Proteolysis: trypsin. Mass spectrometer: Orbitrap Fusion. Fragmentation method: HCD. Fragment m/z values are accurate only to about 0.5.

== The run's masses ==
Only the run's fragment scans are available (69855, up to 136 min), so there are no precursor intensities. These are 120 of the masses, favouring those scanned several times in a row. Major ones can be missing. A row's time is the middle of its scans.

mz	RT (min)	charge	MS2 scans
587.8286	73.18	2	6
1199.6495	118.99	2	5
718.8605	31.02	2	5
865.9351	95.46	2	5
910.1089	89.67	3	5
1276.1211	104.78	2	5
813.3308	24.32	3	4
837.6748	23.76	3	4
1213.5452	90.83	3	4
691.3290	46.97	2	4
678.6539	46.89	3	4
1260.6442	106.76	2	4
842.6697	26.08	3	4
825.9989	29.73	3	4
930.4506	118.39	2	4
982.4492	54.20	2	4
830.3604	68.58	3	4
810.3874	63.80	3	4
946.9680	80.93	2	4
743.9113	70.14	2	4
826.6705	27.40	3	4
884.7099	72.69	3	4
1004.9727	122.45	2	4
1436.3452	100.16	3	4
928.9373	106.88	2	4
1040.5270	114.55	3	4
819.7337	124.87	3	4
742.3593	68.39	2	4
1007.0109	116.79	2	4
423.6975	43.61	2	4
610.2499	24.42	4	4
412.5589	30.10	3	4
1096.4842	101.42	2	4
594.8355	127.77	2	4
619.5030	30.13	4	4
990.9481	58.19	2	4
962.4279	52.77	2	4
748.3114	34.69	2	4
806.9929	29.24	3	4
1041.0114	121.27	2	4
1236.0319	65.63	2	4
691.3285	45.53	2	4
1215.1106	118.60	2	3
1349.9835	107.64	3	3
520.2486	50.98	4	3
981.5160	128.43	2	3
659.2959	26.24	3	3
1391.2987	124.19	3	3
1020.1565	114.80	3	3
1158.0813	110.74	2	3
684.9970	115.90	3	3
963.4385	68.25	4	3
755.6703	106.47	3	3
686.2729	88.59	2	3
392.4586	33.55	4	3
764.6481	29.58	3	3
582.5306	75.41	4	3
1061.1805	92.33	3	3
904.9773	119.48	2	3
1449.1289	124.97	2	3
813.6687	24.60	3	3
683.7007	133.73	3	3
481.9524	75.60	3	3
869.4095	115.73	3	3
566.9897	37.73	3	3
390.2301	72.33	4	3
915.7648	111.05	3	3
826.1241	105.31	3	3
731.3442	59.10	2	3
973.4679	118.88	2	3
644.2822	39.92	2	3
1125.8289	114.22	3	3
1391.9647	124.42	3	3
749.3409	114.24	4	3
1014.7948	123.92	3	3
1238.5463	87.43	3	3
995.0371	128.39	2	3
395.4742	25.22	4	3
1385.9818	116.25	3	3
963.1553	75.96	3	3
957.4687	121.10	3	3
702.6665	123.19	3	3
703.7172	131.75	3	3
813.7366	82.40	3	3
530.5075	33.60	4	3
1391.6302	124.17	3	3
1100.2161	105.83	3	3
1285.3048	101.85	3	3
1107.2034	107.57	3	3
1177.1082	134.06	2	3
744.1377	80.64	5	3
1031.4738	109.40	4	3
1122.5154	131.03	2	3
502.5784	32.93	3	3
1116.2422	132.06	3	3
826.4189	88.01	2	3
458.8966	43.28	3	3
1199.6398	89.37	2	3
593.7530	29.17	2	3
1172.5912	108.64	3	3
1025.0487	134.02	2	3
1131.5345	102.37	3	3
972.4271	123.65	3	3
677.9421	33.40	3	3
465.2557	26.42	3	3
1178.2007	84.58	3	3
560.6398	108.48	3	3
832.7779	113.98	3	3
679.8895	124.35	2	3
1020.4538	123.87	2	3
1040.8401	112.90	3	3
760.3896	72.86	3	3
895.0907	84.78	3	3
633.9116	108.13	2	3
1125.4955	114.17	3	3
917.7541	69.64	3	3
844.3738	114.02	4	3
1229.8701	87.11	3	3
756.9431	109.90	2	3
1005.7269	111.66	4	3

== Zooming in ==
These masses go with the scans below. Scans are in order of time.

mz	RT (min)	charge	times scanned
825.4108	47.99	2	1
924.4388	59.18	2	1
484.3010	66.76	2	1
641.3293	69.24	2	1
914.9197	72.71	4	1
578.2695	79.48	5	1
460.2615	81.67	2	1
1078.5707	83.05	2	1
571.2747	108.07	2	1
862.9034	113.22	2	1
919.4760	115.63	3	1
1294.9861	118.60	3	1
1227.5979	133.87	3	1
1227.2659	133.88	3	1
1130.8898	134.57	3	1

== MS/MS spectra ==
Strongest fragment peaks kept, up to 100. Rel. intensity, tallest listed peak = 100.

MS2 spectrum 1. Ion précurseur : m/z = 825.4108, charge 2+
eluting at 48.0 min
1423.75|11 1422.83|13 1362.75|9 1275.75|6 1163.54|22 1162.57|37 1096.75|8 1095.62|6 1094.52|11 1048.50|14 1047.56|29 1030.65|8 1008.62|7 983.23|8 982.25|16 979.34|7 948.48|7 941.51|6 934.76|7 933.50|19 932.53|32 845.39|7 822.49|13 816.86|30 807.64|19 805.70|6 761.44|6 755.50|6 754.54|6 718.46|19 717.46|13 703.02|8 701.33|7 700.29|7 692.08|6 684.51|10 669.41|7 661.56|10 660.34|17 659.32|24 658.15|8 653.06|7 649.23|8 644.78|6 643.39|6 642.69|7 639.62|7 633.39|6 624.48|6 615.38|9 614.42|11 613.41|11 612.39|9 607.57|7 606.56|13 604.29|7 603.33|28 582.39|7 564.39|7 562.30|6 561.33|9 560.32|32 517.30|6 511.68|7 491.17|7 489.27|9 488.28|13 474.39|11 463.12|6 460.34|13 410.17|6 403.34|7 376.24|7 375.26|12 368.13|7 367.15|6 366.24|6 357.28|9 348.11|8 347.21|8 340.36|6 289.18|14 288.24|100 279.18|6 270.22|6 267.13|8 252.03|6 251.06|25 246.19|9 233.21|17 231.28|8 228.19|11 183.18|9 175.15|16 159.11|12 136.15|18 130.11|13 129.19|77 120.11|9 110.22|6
Sequence: KVFLDDSQNEADIR [confident]
Fragment ions: {"120.11": "imm(F)", "175.15": "y1", "228.19": "b2", "270.22": "y2-H2O", "288.24": "y2", "347.21": "a3", "357.28": "b3-H2O", "375.26": "b3", "403.34": "y3", "460.34": "a4", "474.39": "y4", "488.28": "b4", "603.33": "y5 or b5", "703.02": "y12-H2O++", "717.46": "y6", "718.46": "b6", "761.44": "y13++", "816.86": "prec-H2O++", "845.39": "y7", "932.53": "y8", "1047.56": "b9 or y9", "1162.57": "y10", "1163.54": "y10 M+1", "1275.75": "y11", "1362.75": "b12", "1422.83": "y12", "1423.75": "y12 M+1"}

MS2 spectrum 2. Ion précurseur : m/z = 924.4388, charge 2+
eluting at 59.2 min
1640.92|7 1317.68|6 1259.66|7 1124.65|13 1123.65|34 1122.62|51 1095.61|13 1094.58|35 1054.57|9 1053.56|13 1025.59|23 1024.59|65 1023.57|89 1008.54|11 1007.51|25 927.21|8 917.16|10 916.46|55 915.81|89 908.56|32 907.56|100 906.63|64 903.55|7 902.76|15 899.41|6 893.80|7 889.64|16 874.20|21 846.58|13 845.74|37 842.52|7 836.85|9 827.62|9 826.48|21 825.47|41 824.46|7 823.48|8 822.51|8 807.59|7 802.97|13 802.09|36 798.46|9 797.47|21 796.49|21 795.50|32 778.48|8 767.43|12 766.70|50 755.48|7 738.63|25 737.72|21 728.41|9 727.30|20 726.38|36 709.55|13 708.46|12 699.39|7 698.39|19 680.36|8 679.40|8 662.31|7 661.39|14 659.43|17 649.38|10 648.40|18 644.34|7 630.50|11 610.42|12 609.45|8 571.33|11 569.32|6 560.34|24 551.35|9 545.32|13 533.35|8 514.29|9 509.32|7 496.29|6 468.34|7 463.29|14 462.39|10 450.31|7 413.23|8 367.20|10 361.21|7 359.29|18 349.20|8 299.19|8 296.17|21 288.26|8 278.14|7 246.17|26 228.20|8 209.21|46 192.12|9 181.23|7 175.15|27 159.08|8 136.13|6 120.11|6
Sequence: TGSAGGTGHVVEFCGEAIR [probable]
Fragment ions: {"120.11": "imm(F)", "159.08": "b2", "175.15": "y1", "228.20": "b3-H2O", "246.17": "b3", "288.26": "y2", "299.19": "b4-H2O", "359.29": "y3", "413.23": "b6-H2O", "514.29": "b7-H2O", "545.32": "y5", "571.33": "b8-H2O", "630.50": "y11++", "648.40": "y6", "649.38": "y6 M+1", "698.39": "a9", "708.46": "b9-H2O", "709.55": "y13++", "726.38": "b9", "727.30": "b9 M+1", "766.70": "y15++", "778.48": "y7-NH3", "795.50": "y7", "796.49": "y7 M+1", "797.47": "a10", "802.09": "y16++", "825.47": "b10", "826.48": "b10 M+1", "845.74": "y17++", "874.20": "y18++", "915.81": "prec-H2O++", "1023.57": "y9", "1024.59": "y9 M+1", "1053.56": "b12", "1054.57": "b12 M+1", "1122.62": "y10", "1123.65": "y10 M+1", "1259.66": "y11"}

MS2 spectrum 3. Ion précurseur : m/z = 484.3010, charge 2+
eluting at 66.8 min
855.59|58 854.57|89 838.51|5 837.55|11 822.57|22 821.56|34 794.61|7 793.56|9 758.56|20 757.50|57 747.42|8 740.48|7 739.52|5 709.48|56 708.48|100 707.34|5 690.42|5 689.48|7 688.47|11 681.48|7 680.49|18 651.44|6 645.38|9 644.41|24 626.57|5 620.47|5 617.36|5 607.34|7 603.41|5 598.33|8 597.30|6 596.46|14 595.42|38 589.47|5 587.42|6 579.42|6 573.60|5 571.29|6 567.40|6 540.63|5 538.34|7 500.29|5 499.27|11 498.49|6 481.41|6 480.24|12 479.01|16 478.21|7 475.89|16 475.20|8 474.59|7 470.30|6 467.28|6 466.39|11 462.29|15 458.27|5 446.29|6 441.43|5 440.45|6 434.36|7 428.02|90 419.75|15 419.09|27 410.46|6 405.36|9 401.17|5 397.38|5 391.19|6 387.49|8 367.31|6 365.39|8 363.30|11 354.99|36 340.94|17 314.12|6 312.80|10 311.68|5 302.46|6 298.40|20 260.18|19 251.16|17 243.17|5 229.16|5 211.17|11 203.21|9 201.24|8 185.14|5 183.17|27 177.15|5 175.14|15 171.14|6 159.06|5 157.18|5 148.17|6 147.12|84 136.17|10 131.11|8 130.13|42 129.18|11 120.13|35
Sequence: LPIRVELQ [confident]
Fragment ions: {"129.18": "y1-H2O", "130.13": "y1-NH3", "147.12": "y1", "183.17": "a2", "211.17": "b2", "243.17": "y2-NH3", "260.18": "y2", "354.99": "b6++", "428.02": "y7++", "462.29": "b4-H2O", "470.30": "y4-H2O", "579.42": "b5", "644.41": "y5", "645.38": "y5 M+1", "680.49": "a6", "708.48": "b6", "709.48": "b6 M+1", "739.52": "y6-H2O", "740.48": "y6-NH3", "757.50": "y6", "758.56": "y6 M+1", "793.56": "a7", "821.56": "b7", "822.57": "b7 M+1", "837.55": "y7-NH3", "838.51": "y7-NH3 M+1", "854.57": "y7", "855.59": "y7 M+1"}

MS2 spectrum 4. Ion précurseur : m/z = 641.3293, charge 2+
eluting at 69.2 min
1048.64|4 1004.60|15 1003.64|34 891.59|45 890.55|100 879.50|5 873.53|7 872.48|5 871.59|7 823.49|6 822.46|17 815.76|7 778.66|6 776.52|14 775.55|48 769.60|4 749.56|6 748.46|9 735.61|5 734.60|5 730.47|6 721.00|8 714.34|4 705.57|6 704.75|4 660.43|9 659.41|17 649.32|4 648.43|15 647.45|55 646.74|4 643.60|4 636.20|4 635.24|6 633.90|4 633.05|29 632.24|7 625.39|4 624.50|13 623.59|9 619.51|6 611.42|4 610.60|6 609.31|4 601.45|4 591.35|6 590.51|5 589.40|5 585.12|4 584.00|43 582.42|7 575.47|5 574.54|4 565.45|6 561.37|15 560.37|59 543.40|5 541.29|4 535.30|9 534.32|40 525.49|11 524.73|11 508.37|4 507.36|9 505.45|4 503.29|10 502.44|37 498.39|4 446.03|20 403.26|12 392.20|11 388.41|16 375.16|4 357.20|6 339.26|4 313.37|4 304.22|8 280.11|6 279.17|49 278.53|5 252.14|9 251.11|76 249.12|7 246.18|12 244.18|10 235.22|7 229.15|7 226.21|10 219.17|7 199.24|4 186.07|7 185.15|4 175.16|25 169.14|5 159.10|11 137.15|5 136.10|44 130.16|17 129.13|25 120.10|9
Sequence: DYIDKLMVER [confident]
Fragment ions: {"136.10": "imm(Y)", "175.16": "y1", "251.11": "a2", "279.17": "b2", "304.22": "y2", "388.41": "y6++", "392.20": "b3", "403.26": "y3", "446.03": "y7++", "502.44": "y8++", "507.36": "b4", "534.32": "y4", "535.30": "y4 M+1", "584.00": "y9++", "647.45": "y5", "648.43": "y5 M+1", "730.47": "b6-H2O", "748.46": "b6", "749.56": "b6 M+1", "775.55": "y6", "776.52": "y6 M+1", "873.53": "y7-NH3", "879.50": "b7", "890.55": "y7", "891.59": "y7 M+1", "1003.64": "y8", "1004.60": "y8 M+1"}

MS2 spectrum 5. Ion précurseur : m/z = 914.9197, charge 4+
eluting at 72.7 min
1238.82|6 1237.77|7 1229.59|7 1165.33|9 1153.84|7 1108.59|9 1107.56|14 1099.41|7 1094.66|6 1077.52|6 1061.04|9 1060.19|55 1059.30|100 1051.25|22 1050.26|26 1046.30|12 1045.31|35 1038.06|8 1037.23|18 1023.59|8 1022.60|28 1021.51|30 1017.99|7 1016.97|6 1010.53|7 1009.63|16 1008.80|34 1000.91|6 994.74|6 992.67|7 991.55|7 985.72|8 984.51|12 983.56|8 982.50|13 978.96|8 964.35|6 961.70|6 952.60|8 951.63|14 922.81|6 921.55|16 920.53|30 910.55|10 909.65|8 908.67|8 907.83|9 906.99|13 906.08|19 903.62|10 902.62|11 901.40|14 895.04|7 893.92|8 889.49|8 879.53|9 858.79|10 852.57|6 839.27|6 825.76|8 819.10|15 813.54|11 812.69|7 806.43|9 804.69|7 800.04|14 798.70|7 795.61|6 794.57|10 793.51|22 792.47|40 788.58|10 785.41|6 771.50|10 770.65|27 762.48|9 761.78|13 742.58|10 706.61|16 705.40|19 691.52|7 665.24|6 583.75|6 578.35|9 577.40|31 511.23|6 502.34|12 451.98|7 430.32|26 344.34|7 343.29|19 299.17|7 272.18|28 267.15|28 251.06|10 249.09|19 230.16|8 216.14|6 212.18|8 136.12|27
Sequence: GP[Oxidation]ANGFRGGYDGYRPSFSNTPNSGYTQSQFSAPR [possible]; or GPANGFRGGYDGYRP[Oxidation]SFSNTPNSGYTQSQFSAPR [unlikely]
The peaks do not settle the modification site.
Fragment ions for the leading candidate: {"136.12": "imm(Y)", "272.18": "y2", "343.29": "y3", "430.32": "y4", "577.40": "y5", "578.35": "y5 M+1", "705.40": "y6", "770.65": "y14++", "792.47": "y7", "793.51": "y7 M+1", "806.43": "b23+++", "910.55": "prec-H2O++++", "920.53": "y8", "1008.80": "b19++", "1021.51": "y9", "1059.30": "b20++", "1165.33": "y21++ or b22++"}

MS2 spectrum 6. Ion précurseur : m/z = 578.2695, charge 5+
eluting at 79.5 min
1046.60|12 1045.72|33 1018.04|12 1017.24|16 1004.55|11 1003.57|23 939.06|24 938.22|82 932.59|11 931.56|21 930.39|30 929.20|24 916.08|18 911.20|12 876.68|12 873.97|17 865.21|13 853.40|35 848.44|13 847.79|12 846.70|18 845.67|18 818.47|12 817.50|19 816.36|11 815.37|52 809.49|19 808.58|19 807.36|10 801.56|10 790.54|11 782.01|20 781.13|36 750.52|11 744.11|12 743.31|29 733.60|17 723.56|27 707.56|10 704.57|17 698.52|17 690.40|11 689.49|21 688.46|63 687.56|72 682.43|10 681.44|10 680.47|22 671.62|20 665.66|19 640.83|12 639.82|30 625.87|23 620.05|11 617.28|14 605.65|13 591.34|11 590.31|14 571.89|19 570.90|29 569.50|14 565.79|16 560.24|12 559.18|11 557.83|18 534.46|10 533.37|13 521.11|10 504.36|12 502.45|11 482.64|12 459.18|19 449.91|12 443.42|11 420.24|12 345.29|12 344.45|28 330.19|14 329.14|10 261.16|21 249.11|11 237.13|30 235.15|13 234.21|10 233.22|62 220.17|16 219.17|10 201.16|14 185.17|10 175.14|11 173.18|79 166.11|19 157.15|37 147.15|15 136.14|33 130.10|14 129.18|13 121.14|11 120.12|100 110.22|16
Sequence: LFAITDHGPDMEDAPHHWHFINMR [confident]
Fragment ions: {"110.22": "imm(H)", "120.12": "imm(F)", "157.15": "y1-H2O", "175.14": "y1", "233.22": "a2", "261.16": "b2", "420.24": "y3", "533.37": "y4", "680.47": "y5", "681.44": "y5 M+1", "781.13": "y12++", "815.37": "y20+++", "817.50": "y6", "818.47": "y6 M+1", "845.67": "y13++", "911.20": "y14++", "1003.57": "y7", "1004.55": "y7 M+1", "1017.24": "y16++", "1045.72": "y17++"}

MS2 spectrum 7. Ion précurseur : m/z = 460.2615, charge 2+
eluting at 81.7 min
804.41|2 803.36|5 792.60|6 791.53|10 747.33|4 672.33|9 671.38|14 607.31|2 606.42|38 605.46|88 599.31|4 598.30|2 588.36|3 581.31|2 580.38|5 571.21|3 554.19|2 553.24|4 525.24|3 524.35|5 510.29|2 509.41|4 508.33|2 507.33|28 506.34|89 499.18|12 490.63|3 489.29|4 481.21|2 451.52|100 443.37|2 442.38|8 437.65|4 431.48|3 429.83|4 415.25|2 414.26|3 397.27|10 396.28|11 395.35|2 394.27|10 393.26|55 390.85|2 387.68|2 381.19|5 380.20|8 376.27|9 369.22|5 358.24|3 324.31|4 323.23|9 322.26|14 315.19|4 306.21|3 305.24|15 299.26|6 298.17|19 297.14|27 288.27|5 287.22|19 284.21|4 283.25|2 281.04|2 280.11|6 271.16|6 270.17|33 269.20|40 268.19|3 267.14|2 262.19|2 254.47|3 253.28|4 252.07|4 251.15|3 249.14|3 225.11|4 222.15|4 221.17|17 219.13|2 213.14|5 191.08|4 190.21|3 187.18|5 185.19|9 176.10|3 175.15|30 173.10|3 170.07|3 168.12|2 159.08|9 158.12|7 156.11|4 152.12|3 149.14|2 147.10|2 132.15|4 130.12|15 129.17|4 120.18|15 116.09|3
Sequence: QWVLAFR [confident]
Fragment ions: {"120.18": "imm(F)", "158.12": "y1-NH3", "159.08": "imm(W)", "175.15": "y1", "287.22": "a2", "297.14": "b2-H2O", "305.24": "y2-NH3", "315.19": "b2", "322.26": "y2", "376.27": "y3-NH3", "393.26": "y3", "394.27": "y3 M+1", "396.28": "b3-H2O", "414.26": "b3", "451.52": "prec-H2O++", "489.29": "y4-NH3", "506.34": "y4", "507.33": "y4 M+1", "509.41": "b4-H2O", "580.38": "b5-H2O", "588.36": "y5-NH3", "598.30": "b5", "605.46": "y5", "606.42": "y5 M+1", "791.53": "y6", "792.60": "y6 M+1"}

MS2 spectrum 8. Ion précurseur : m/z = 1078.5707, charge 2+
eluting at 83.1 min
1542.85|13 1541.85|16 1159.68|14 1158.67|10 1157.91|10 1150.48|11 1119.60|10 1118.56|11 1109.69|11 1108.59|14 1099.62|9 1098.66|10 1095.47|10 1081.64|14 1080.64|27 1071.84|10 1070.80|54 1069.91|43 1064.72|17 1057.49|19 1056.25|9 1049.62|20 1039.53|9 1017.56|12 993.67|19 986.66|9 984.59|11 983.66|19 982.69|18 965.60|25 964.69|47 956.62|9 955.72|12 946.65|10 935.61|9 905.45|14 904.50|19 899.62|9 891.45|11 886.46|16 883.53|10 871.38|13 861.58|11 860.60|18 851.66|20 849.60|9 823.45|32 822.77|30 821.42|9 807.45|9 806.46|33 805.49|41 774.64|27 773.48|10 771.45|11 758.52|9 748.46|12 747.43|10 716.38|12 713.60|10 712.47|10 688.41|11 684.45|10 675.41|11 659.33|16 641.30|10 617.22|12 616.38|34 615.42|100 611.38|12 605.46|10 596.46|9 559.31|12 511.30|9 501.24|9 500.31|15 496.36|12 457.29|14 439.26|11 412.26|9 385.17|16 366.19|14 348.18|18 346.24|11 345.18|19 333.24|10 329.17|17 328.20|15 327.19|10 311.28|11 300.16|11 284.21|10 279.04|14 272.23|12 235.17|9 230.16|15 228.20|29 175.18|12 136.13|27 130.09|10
Sequence: LDRDSEGLLVLTNDGALQAR [confident]
Fragment ions: {"175.18": "y1", "228.20": "y2-H2O", "385.17": "b3", "500.31": "b4", "559.31": "a5", "615.42": "y6", "616.38": "y6 M+1", "688.41": "a6", "716.38": "b6", "773.48": "b7", "886.46": "b8", "964.69": "y18++", "1069.91": "prec-H2O++", "1080.64": "b10-H2O", "1081.64": "b10-H2O M+1", "1098.66": "b10", "1541.85": "b14", "1542.85": "b14 M+1"}

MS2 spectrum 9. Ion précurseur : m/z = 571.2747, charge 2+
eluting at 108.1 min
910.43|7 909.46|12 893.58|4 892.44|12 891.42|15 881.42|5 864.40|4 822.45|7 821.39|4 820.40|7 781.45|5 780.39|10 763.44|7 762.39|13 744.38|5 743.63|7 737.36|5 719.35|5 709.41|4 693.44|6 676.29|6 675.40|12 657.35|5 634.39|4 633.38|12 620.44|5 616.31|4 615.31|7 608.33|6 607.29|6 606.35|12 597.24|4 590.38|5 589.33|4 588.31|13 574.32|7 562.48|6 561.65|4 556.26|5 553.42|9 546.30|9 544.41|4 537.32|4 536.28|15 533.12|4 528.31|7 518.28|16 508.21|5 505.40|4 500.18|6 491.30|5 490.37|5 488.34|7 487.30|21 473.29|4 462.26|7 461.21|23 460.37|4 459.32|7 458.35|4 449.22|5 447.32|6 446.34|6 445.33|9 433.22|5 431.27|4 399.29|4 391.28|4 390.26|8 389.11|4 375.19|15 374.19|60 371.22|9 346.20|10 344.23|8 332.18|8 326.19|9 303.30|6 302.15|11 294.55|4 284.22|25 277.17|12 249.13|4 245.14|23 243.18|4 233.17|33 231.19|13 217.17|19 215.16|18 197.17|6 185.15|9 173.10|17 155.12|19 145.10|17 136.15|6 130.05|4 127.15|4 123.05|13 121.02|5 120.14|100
Sequence: ATEFSPFELT [confident]
Fragment ions: {"145.10": "a2", "155.12": "b2-H2O", "173.10": "b2", "215.16": "y2-H2O", "233.17": "y2", "284.22": "b3-H2O", "302.15": "b3", "344.23": "y3-H2O", "431.27": "b4-H2O", "449.22": "b4", "491.30": "y4-H2O", "518.28": "b5-H2O", "536.28": "b5", "537.32": "b5 M+1", "588.31": "y5-H2O", "589.33": "y5-H2O M+1", "606.35": "y5", "607.29": "y5 M+1", "615.31": "b6-H2O", "633.38": "b6", "634.39": "b6 M+1", "675.40": "y6-H2O", "676.29": "y6-H2O M+1", "693.44": "y6", "762.39": "b7-H2O", "763.44": "b7-H2O M+1", "780.39": "b7", "781.45": "b7 M+1", "822.45": "y7-H2O", "891.42": "b8-H2O", "909.46": "b8", "910.43": "b8 M+1"}

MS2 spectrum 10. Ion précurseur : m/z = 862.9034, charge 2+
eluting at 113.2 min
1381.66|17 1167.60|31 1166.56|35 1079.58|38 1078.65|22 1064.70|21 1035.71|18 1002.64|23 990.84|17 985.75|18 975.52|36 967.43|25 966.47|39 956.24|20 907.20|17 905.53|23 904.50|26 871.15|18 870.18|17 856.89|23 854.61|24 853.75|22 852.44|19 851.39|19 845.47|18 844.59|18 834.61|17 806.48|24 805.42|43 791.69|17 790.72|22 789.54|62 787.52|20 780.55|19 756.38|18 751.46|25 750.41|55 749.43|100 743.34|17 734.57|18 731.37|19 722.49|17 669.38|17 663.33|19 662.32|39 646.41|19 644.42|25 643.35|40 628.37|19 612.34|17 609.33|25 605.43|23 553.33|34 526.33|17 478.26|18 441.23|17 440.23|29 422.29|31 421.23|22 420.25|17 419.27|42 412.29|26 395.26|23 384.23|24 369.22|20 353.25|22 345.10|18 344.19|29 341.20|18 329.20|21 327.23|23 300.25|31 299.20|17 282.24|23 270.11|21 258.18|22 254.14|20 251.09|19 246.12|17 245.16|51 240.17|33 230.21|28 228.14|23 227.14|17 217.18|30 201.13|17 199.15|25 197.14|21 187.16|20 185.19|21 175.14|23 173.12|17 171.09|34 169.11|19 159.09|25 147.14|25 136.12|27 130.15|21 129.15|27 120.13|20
Sequence: FPVSQSIDELMEACR [probable]
Fragment ions: {"175.14": "y1", "217.18": "a2", "227.14": "b2-H2O", "245.16": "b2", "344.19": "b3", "478.26": "y4", "609.33": "y5", "628.37": "b6-H2O", "646.41": "b6", "722.49": "y6", "789.54": "y14++", "851.39": "y7", "966.47": "y8", "967.43": "y8 M+1", "1079.58": "y9", "1166.56": "y10", "1167.60": "y10 M+1", "1381.66": "y12"}

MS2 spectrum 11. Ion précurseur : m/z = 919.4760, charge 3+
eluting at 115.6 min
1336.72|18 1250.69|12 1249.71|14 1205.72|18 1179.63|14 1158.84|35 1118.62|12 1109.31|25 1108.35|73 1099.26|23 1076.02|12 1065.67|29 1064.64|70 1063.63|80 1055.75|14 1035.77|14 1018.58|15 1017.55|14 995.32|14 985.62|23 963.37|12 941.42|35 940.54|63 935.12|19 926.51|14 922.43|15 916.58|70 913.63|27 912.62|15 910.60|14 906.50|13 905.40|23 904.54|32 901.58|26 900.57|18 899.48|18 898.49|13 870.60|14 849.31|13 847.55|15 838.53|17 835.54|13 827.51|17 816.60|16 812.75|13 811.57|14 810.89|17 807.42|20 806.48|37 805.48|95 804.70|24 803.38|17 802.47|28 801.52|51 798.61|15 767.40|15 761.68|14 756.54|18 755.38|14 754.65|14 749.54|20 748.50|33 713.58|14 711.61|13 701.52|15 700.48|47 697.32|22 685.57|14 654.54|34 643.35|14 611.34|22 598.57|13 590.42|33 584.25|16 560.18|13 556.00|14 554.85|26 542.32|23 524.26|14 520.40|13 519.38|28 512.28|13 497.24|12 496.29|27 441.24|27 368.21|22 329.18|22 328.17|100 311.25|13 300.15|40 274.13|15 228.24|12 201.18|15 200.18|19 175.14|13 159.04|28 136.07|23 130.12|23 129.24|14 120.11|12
Sequence: IGHFELNEPAAQISWFDTPLTLTR [confident]
Fragment ions: {"120.11": "imm(F)", "159.04": "imm(W)", "175.14": "y1", "228.24": "b4++", "519.38": "b9++", "554.85": "b10++", "584.25": "b5", "590.42": "b11++", "654.54": "b12++", "697.32": "b6", "700.48": "y6", "701.52": "y6 M+1", "754.65": "b14++", "801.52": "y7", "802.47": "y7 M+1", "847.55": "b15++", "899.48": "y8-NH3", "913.63": "prec-H2O+++", "916.58": "y8", "922.43": "b8-H2O", "940.54": "b8", "941.42": "b8 M+1", "1063.63": "y9", "1179.63": "b11", "1249.71": "y10", "1250.69": "y10 M+1", "1336.72": "y11"}

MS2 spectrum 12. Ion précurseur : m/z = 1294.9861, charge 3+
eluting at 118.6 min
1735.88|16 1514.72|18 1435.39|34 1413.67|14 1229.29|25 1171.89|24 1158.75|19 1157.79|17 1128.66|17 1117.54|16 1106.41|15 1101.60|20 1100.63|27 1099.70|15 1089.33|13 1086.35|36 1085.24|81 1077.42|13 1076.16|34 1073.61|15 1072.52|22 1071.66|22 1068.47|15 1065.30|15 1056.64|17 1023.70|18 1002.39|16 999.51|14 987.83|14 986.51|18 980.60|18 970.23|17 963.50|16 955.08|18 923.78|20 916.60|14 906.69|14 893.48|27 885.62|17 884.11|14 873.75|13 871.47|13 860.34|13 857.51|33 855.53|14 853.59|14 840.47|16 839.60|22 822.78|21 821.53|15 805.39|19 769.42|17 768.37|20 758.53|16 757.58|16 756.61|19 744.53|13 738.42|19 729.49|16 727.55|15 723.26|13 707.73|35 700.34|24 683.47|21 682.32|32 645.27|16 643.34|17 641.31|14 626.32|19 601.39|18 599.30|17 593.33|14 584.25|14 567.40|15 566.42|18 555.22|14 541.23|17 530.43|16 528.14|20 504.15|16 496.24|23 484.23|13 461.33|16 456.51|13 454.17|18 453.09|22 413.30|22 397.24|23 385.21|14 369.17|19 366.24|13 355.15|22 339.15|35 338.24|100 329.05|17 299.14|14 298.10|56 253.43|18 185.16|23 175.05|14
Sequence: no confident match

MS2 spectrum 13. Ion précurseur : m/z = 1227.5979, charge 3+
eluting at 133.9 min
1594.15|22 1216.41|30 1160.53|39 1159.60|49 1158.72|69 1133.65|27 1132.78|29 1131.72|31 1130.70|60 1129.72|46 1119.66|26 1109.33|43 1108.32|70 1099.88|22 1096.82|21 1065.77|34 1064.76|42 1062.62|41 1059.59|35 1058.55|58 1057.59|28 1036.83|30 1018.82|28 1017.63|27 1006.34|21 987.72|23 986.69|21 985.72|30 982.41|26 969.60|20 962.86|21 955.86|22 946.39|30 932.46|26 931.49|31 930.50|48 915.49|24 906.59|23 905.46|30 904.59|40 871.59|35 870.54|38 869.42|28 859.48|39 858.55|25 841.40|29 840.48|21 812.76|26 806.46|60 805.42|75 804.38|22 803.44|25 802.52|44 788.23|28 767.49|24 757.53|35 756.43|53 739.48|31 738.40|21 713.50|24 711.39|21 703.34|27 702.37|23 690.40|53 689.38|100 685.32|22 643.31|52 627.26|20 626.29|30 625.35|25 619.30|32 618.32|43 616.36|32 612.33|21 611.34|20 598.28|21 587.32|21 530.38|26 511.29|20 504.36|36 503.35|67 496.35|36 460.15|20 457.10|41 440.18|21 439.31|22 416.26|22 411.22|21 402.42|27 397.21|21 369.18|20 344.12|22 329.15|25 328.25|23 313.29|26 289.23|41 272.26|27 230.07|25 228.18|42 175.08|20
Sequence: ELPSQFGVGNTLNLQLNDEDFSMAQQIADTINR via the M+2 peak [probable]
Fragment ions: {"175.08": "y1", "289.23": "y2", "402.42": "y3", "503.35": "y4", "618.32": "y5", "685.32": "b6-NH3", "689.38": "y6", "690.40": "y6 M+1", "702.37": "b6", "802.52": "y7", "803.44": "y7 M+1", "805.42": "y14++", "840.48": "b8-H2O", "858.55": "b8", "904.59": "b17-H2O++", "915.49": "b9", "930.50": "y8", "931.49": "y8 M+1", "1058.55": "y9", "1059.59": "y9 M+1", "1129.72": "y10", "1130.70": "b11", "1131.72": "b11 M+1"}

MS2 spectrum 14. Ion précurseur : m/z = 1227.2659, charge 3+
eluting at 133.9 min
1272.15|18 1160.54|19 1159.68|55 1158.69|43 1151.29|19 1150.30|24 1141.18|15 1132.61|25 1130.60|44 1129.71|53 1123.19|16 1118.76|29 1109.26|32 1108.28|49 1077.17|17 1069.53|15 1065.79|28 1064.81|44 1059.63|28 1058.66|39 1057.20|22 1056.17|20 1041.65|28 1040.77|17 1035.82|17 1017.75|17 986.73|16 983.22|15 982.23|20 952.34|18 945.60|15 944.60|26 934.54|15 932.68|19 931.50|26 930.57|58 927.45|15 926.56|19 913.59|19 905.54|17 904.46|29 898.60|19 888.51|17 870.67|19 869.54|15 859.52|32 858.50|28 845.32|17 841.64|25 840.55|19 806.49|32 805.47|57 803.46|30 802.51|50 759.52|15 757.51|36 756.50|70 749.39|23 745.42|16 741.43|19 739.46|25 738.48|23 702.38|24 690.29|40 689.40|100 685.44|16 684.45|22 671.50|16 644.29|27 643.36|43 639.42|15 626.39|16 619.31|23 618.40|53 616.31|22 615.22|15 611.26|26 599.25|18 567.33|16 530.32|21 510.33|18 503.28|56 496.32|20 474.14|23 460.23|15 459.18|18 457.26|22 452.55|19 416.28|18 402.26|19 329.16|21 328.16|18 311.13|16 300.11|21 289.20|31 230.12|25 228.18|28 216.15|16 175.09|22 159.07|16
Sequence: ELPSQFGVGNTLNLQLNDEDFSMAQQIADTINR via the M+1 peak [confident]
Fragment ions: {"175.09": "y1", "289.20": "y2", "402.26": "y3", "503.28": "y4", "618.40": "y5", "619.31": "y5 M+1", "689.40": "y6", "690.29": "y6 M+1", "702.38": "b6", "741.43": "b7-H2O", "759.52": "b7", "802.51": "y7", "803.46": "y7 M+1", "805.47": "y14++", "858.50": "b8", "913.59": "b17++ or y8-NH3", "930.57": "y8", "931.50": "y8 M+1", "1035.82": "b19++", "1058.66": "y9", "1059.63": "y9 M+1", "1129.71": "y10"}

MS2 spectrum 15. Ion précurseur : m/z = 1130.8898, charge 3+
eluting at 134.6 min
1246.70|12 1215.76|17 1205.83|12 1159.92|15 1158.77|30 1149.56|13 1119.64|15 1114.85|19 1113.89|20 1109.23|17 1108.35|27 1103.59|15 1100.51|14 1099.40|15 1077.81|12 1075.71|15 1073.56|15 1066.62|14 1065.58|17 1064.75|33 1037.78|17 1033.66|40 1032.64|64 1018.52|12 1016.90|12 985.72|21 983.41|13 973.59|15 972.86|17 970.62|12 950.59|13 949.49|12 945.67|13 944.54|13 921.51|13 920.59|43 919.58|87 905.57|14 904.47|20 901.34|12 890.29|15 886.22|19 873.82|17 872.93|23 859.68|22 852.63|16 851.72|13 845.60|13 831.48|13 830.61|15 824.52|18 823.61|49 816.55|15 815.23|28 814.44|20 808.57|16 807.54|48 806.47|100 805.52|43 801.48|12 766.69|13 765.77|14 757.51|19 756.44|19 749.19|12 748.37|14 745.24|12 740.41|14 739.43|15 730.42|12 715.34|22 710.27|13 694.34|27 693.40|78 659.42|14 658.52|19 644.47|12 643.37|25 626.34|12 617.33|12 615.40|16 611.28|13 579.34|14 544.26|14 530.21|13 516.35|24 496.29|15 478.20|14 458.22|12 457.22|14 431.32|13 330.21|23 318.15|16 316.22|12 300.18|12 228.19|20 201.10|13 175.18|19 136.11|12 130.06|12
Sequence: MADLLDATHGYQLTDVAEEADVLLLNTCSIR [probable]
Fragment ions: {"136.11": "imm(Y)", "175.18": "y1", "300.18": "b3-H2O", "318.15": "b3", "431.32": "b4", "478.20": "y4", "544.26": "b5", "579.34": "y5", "693.40": "y6", "694.34": "y6 M+1", "730.42": "b7", "806.47": "y7", "807.54": "y7 M+1", "823.61": "b15++", "872.93": "b16++", "919.58": "y8", "920.59": "y8 M+1", "1032.64": "y9", "1033.66": "y9 M+1", "1037.78": "b19++", "1246.70": "y11"}

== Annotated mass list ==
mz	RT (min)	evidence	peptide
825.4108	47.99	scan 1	KVFLDDSQNEADIR
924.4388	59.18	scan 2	TGSAGGTGHVVEFCGEAIR
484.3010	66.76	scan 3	LPIRVELQ
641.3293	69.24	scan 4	DYIDKLMVER
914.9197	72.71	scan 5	GP[Oxidation]ANGFRGGYDGYRPSFSNTPNSGYTQSQFSAPR (uncertain)
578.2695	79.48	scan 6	LFAITDHGPDMEDAPHHWHFINMR
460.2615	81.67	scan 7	QWVLAFR
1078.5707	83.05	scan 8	LDRDSEGLLVLTNDGALQAR
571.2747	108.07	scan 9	ATEFSPFELT
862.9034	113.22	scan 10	FPVSQSIDELMEACR
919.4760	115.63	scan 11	IGHFELNEPAAQISWFDTPLTLTR
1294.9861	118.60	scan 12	unknown
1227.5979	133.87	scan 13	ELPSQFGVGNTLNLQLNDEDFSMAQQIADTINR via the M+2 peak
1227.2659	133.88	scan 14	ELPSQFGVGNTLNLQLNDEDFSMAQQIADTINR via the M+1 peak
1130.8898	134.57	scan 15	MADLLDATHGYQLTDVAEEADVLLLNTCSIR